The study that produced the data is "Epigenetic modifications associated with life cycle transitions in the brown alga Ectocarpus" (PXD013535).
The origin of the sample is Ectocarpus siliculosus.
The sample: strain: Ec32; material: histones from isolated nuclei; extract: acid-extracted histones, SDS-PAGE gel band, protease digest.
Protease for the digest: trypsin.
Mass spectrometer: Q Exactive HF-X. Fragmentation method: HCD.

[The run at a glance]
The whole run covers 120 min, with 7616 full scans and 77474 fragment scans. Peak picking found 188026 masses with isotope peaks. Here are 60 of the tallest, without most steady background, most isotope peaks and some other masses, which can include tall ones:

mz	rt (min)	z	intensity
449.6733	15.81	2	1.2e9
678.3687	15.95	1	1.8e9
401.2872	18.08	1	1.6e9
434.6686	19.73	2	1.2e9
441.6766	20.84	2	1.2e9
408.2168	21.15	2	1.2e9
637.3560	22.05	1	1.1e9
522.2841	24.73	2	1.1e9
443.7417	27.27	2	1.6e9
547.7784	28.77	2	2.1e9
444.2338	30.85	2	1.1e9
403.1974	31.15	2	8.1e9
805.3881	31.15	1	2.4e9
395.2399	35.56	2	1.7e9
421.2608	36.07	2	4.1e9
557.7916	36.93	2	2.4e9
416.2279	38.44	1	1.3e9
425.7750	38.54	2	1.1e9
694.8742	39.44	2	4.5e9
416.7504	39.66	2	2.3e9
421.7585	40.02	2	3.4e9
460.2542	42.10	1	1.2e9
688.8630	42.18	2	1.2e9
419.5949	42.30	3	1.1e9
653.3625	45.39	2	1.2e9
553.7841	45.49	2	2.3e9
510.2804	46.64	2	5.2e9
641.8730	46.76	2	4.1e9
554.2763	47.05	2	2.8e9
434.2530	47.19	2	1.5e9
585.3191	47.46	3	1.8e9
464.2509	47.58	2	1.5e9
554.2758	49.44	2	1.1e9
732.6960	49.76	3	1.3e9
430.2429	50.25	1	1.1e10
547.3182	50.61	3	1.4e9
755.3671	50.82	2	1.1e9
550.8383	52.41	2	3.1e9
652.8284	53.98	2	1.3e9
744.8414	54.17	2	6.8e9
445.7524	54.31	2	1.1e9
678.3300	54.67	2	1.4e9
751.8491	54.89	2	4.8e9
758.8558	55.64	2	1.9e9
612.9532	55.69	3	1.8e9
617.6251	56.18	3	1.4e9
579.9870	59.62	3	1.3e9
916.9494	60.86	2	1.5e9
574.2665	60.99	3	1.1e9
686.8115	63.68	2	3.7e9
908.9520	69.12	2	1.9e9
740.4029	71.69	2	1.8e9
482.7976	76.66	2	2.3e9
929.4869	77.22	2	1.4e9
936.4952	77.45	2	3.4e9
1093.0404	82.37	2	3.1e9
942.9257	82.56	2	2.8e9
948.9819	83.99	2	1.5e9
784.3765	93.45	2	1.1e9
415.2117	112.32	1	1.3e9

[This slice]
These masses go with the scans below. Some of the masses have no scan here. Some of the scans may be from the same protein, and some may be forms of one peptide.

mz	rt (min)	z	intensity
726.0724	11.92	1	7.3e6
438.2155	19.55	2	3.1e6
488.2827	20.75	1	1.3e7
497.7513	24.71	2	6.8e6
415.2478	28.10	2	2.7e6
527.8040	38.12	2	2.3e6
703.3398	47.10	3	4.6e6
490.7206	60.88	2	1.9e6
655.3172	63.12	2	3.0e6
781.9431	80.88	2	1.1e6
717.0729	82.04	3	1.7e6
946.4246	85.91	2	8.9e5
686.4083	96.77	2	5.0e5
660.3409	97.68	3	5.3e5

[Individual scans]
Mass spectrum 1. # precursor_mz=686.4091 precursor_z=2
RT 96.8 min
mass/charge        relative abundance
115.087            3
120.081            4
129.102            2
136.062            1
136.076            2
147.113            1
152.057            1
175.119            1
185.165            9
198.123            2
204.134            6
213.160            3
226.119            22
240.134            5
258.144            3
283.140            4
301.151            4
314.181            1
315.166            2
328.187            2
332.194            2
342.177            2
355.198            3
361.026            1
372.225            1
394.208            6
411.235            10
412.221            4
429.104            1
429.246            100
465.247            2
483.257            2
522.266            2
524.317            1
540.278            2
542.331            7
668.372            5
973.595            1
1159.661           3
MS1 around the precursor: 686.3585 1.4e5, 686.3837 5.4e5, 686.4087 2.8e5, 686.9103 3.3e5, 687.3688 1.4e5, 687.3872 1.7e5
Fragment matches: y1 at 147.11, y9 at 973.60, y11 at 1159.66, b2 at 213.16, b3 at 328.19, y1-H2O at 129.10, y2-H2O at 258.14, a2 at 185.17
Leading candidate: LVDASTVLALLEK, probability 90%

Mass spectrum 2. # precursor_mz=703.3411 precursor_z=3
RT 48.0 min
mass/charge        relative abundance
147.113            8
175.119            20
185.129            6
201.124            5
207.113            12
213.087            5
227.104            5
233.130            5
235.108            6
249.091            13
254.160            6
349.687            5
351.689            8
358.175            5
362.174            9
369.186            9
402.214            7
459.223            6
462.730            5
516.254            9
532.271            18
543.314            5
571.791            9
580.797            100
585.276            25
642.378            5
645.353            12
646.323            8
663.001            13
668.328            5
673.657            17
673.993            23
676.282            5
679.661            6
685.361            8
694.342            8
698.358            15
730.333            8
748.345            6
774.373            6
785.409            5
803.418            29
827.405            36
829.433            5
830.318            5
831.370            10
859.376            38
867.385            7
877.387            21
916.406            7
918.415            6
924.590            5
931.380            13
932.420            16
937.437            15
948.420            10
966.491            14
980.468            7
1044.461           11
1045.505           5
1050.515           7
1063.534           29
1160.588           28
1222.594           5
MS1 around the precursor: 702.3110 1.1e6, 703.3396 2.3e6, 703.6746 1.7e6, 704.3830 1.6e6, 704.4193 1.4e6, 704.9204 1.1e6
Fragment matches: no ion series assigned
Leading candidate: no reliable match

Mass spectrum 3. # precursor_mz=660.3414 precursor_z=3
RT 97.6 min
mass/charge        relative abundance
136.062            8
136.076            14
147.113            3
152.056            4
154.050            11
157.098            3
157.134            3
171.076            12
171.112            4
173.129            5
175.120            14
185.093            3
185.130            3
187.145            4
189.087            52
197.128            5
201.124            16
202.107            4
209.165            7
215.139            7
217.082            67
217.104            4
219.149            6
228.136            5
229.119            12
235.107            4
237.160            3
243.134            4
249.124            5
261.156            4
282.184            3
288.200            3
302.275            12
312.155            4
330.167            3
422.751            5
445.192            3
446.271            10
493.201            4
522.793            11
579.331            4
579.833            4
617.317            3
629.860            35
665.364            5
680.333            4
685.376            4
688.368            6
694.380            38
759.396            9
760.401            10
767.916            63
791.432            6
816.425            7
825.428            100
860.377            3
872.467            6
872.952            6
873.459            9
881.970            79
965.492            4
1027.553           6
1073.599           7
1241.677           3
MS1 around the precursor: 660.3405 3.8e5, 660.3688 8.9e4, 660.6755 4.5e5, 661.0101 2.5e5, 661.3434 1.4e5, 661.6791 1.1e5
Fragment matches: y1 at 175.12, y2 at 288.20, y4 at 446.27, y7²⁺ at 422.75, y9²⁺ at 522.79, y10²⁺ at 579.33, y11²⁺ at 629.86, y12²⁺ at 694.38, y13²⁺ at 767.92, y14²⁺ at 825.43, y15²⁺ at 881.97, b2 at 217.08, b3 at 330.17, b4 at 445.19, y9-NH3 at 1027.55, y11-NH3 at 1241.68, y12-H2O²⁺ at 685.38, y13-NH3²⁺ at 759.40, y14-H2O²⁺ at 816.43, y15-NH3²⁺ at 873.46, b3-H2O at 312.16, a2 at 189.09, int IA-CO at 157.13, int SL-CO at 173.13, int IA at 185.13, int TI-CO at 187.15, int TI-H2O at 197.13, int SL at 201.12, int TI at 215.14, int ID at 229.12, int EI at 243.13, y10²⁺ iso1 at 579.83
Leading candidate: SEIDFETIAERLEASLR, probability 99%

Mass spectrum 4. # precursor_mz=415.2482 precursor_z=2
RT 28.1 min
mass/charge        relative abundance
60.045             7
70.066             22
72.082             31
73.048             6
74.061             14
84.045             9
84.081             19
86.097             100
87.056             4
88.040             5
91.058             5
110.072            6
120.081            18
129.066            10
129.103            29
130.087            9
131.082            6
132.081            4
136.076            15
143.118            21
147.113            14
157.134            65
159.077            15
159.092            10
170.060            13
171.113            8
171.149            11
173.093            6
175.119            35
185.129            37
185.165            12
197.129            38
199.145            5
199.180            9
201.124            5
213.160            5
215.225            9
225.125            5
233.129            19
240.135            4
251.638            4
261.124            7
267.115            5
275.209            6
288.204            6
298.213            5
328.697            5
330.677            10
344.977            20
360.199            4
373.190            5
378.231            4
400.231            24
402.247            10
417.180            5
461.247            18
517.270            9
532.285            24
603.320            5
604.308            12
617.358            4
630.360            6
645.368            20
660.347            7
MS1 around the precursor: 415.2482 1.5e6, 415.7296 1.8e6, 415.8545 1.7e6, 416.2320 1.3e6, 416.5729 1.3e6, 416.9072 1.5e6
Fragment matches: y1 at 175.12, y3 at 360.20, y4 at 461.25, y5 at 532.29, y6 at 645.37, b2 at 185.13, b3 at 298.21, a2 at 157.13, Imm-T at 74.06, Imm-L/I at 86.10, Imm-N at 87.06
Leading candidate: AILATANR, probability 75%

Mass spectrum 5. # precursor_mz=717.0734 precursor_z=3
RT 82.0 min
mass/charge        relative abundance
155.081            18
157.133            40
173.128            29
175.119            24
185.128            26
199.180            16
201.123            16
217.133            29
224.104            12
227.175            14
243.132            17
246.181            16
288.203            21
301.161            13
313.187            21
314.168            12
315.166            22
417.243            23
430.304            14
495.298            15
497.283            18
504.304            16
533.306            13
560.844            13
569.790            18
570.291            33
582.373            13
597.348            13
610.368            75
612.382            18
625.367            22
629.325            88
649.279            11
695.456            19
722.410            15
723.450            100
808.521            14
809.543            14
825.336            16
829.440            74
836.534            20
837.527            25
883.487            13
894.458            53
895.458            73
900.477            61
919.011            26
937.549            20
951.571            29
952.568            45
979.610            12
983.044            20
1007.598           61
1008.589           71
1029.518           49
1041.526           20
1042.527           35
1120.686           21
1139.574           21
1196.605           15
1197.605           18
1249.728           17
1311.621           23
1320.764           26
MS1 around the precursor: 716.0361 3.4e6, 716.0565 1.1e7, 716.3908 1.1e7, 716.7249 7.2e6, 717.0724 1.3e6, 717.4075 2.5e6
Fragment matches: y1 at 175.12, y2 at 288.20, y3 at 417.24, y5 at 629.33, y5²⁺ at 315.17, y7 at 829.44, y8 at 900.48, y9 at 1029.52, y16²⁺ at 883.49, y17²⁺ at 919.01, y18²⁺ at 983.04, b2 at 185.13, b3 at 313.19, b6 at 597.35, b10 at 1007.60, b10²⁺ at 504.30, b11 at 1120.69, b11²⁺ at 560.84, b12 at 1249.73, b12²⁺ at 625.37, b13 at 1320.76, b10-H2O²⁺ at 495.30, a2 at 157.13, a10 at 979.61, int LS-CO at 173.13, int LL-CO at 199.18, int LS at 201.12, int LL at 227.18, int LE at 243.13, int LEA at 314.17
Leading candidate: ALQAGRPLSLLEAISPDELR, probability 99%
Looks chimeric with: SGRPVILIDGPFGDYEALVK (3+, m/z 716.05): y2 at 246.18, b3 at 301.16, y4 at 430.30, b5 at 497.28, b6 at 610.37, y6 at 722.41, b7 at 723.45, b8 at 836.53, y8 at 894.46, b10 at 1008.59, y9 at 1041.53

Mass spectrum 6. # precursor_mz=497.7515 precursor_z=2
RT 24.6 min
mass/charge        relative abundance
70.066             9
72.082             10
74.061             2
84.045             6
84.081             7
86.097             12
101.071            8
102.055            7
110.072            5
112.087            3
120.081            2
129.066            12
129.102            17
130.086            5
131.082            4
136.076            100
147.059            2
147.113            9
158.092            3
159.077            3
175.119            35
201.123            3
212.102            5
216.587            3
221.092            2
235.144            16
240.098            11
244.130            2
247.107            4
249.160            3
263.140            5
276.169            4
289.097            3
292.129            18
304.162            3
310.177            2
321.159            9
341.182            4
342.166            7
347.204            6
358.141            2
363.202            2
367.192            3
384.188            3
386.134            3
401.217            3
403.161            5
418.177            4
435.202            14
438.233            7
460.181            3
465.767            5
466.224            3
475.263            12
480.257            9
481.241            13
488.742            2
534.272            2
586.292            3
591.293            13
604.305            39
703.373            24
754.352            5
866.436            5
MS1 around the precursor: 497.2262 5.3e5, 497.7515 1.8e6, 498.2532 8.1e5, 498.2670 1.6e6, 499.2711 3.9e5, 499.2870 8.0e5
Fragment matches: y1 at 175.12, y2 at 276.17, y3 at 347.20, y4 at 475.26, y5 at 604.31, y6 at 703.37, y7 at 866.44, b2 at 129.07, b3 at 292.13, y1-NH3 at 158.09, y5-H2O at 586.29, a2 at 101.07, precursor-H2O²⁺ at 488.74, int YV-CO at 235.14, int YV at 263.14, Imm-V at 72.08, Imm-T at 74.06, Imm-E-H2O at 84.05, Imm-E at 102.06, Imm-R-NH3 at 112.09, Imm-Y at 136.08
Leading candidate: GAYVEQATR, probability 99%

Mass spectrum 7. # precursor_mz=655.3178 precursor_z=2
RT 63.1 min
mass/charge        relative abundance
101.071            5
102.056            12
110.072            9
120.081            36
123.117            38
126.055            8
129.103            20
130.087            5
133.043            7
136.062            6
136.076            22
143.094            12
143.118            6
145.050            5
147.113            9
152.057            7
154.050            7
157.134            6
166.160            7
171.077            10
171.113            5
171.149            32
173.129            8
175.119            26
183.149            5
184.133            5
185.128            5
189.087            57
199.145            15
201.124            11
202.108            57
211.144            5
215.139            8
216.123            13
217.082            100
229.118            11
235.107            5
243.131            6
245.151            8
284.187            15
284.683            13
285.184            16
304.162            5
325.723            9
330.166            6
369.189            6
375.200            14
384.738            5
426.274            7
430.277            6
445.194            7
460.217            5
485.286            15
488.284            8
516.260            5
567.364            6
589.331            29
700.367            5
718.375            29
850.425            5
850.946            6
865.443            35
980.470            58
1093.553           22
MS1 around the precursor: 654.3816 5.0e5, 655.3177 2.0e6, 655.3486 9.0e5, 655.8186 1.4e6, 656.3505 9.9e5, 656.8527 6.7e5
Relative to scan 3, the neutral mass is about 669.38 Da lighter. Shared peaks include scan 3's b2, b3, b4 and y1.
Fragment matches: y1 at 175.12, y2 at 304.16, y3 at 375.20, y4 at 488.28, y5 at 589.33, y6 at 718.38, y7 at 865.44, y8 at 980.47, y9 at 1093.55, b2 at 217.08, b3 at 330.17, b4 at 445.19, y6-H2O at 700.37, a2 at 189.09, int IA-CO at 157.13, int IA at 185.13, int ID-CO at 201.12, int TI at 215.14, int ID at 229.12, Imm-E at 102.06, Imm-F at 120.08
Leading candidate: SEIDFETIAER, probability 99%

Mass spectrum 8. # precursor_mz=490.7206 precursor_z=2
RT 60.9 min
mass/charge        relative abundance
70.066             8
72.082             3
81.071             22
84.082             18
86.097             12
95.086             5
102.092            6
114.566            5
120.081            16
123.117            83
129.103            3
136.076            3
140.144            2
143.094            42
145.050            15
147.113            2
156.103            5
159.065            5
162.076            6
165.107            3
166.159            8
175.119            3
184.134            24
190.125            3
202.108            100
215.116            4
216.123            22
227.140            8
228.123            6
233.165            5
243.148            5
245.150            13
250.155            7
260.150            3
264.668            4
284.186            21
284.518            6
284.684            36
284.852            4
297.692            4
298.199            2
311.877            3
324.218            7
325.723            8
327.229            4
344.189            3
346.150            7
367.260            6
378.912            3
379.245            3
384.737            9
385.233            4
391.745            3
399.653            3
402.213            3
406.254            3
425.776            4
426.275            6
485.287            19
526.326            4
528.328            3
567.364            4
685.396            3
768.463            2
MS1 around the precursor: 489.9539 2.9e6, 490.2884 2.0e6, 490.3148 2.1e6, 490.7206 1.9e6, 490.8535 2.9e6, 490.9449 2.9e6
Fragment matches: no ion series assigned
Leading candidate: unknown

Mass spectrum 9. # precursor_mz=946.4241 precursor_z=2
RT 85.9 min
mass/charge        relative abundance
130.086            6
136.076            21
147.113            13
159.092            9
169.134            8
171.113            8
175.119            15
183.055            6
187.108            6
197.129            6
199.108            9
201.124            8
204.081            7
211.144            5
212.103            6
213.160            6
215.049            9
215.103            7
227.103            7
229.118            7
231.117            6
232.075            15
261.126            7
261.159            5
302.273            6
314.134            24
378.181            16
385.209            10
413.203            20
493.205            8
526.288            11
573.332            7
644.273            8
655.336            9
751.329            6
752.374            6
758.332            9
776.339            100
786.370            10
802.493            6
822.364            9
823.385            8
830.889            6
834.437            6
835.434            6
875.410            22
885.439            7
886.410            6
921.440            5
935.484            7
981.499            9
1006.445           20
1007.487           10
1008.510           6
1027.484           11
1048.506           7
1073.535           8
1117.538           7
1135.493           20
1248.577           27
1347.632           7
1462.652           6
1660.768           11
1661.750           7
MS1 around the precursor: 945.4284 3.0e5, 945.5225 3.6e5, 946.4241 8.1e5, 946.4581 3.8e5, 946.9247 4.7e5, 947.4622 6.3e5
Fragment matches: y1 at 147.11, y3 at 378.18, y4 at 493.21, y6 at 776.34, y7 at 875.41, y8 at 1006.45, y9 at 1135.49, y10 at 1248.58, y11 at 1347.63, y12 at 1462.65, y14 at 1660.77, y14²⁺ at 830.89, b2 at 232.08, b6 at 644.27, b8 at 886.41, y1-NH3 at 130.09, y6-H2O at 758.33, y14-NH3²⁺ at 822.36, a2 at 204.08, int VP-CO at 169.13, int PT-CO at 171.11, int DV-CO at 187.11, int VP at 197.13, int PT at 199.11, int VL at 213.16, int DV at 215.10, int MV at 231.12, int PTD at 314.13, int PTDV at 413.20, int PTDVL at 526.29, Imm-W at 159.09
Leading candidate: AC(+57.02)PTDVLEMVPWDGC(+71.04)K, probability 75%

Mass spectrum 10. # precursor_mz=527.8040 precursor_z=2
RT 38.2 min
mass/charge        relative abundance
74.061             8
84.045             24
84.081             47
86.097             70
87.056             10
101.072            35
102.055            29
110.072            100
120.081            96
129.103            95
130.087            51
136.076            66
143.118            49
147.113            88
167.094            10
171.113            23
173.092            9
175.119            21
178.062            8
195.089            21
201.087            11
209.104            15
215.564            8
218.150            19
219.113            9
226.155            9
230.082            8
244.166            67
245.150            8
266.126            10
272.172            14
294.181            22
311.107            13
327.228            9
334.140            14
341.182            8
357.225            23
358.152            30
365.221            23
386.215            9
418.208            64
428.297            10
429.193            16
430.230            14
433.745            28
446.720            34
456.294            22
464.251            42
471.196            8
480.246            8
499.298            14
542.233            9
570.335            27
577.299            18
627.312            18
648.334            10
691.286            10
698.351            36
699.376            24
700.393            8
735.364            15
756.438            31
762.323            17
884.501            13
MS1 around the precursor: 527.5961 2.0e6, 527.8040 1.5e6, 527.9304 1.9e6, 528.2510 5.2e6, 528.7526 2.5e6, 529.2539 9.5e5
Fragment matches: y1 at 175.12, y2 at 272.17, y3 at 386.22, y4 at 499.30, y7 at 756.44, y8 at 884.50, b2 at 171.11, y8-H2O²⁺ at 433.75, a2 at 143.12, Imm-Q-NH3 at 84.05, Imm-L/I at 86.10, Imm-N at 87.06, Imm-Q at 101.07
Leading candidate: AVQGSILNPR, probability 99%
Looks chimeric with: YGHAFDAFK (2+, m/z 528.25): y1 at 147.11, y2 at 294.18, b3 at 358.15, y3 at 365.22, y4 at 480.25, y5 at 627.31, b6 at 691.29, y6 at 698.35, b7 at 762.32

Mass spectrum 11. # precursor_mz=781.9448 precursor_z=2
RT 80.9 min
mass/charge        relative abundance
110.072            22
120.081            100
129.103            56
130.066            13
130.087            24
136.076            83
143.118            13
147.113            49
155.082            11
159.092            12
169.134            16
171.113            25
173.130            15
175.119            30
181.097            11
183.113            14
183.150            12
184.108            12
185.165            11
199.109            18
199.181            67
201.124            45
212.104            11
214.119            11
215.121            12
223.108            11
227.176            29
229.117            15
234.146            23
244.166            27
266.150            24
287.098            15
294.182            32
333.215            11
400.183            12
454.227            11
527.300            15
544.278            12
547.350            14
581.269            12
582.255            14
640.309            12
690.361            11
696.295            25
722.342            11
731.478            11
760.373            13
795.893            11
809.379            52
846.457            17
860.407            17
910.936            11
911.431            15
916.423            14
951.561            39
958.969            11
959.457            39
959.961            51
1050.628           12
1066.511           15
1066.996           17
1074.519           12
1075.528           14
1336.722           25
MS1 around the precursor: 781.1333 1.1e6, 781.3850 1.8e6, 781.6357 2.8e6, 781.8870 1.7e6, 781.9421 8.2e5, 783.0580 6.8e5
Fragment matches: y1 at 147.11, y2 at 234.15, y3 at 333.22, y5 at 547.35, y7 at 731.48, y9 at 951.56, y10 at 1050.63, y13 at 1336.72, b2 at 227.18, y1-H2O at 129.10, y1-NH3 at 130.09, a2 at 199.18, int GND at 287.10, Imm-Y at 136.08
Leading candidate: ILGNDVGYALTLVSK, probability 99%

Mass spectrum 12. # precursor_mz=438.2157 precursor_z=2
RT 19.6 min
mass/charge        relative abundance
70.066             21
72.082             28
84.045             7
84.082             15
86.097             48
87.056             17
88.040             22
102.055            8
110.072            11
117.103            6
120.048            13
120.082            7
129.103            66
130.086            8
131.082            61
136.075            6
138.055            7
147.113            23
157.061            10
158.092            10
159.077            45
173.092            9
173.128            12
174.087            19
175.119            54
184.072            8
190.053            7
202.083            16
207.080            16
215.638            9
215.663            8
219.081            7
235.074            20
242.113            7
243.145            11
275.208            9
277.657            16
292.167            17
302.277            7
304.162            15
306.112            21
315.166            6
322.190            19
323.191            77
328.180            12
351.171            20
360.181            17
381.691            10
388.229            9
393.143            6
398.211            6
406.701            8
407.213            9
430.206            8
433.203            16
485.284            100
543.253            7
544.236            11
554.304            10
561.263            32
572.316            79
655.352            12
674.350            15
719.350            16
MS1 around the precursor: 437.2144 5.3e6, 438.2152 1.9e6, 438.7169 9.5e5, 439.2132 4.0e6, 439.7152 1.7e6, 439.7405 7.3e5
Fragment matches: y1 at 175.12, y2 at 304.16, y3 at 433.20, y4 at 561.26, y5 at 674.35, b2 at 202.08, b3 at 315.17, y1-NH3 at 158.09, y4-H2O at 543.25, y4-NH3 at 544.24, b2-H2O at 184.07, a1 at 87.06, a2 at 174.09, Imm-E-H2O at 84.05, Imm-L/I at 86.10, Imm-E at 102.06
Leading candidate: NSLQEER, probability 99%
Looks chimeric with: SAM(+15.99)SPGGVR (2+, m/z 439.21): b2 at 159.08, b3 at 306.11, y4 at 388.23, b4 at 393.14, y5 at 485.28, y6 at 572.32, y7 at 719.35

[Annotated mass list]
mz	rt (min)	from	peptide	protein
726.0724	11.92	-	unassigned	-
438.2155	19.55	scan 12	NSLQEER	Uncharacterized protein (D8LDF2)
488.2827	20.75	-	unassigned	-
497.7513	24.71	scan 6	GAYVEQATR	Uncharacterized protein (D8LDF2)
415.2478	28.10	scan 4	AILATANR (uncertain)	Letm1 RBD domain-containing protein (D8LP03), if the peptide is right
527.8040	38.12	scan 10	AVQGSILNPR	Letm1 RBD domain-containing protein (D8LP03)
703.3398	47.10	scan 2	unassigned	-
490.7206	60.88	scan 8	unassigned	-
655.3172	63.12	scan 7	SEIDFETIAER	Letm1 RBD domain-containing protein (D8LP03)
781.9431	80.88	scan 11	ILGNDVGYALTLVSK	Letm1 RBD domain-containing protein (D8LP03)
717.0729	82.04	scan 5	ALQAGRPLSLLEAISPDELR	Letm1 RBD domain-containing protein (D8LP03)
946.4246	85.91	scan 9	AC(+57.02)PTDVLEMVPWDGC(+71.04)K (uncertain)	psaC, if the peptide is right
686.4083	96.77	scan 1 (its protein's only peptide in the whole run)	LVDASTVLALLEK	N/a (D7G1Y4) (rests on one peptide)
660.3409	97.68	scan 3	SEIDFETIAERLEASLR	Letm1 RBD domain-containing protein (D8LP03)

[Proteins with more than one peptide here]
- Scans 3, 5, 7, 10 and 11: 5 peptides of Letm1 RBD domain-containing protein (Esi_0052_0006, D8LP03). These scans cover residues 121-157 and 487-511 of its 615 residues. Scan 4 may belong here too.
- Scans 6 and 12: 2 peptides of Uncharacterized protein (Esi_0012_0029, D8LDF2). These scans cover residues 33-41 and 134-140 of its 273 residues.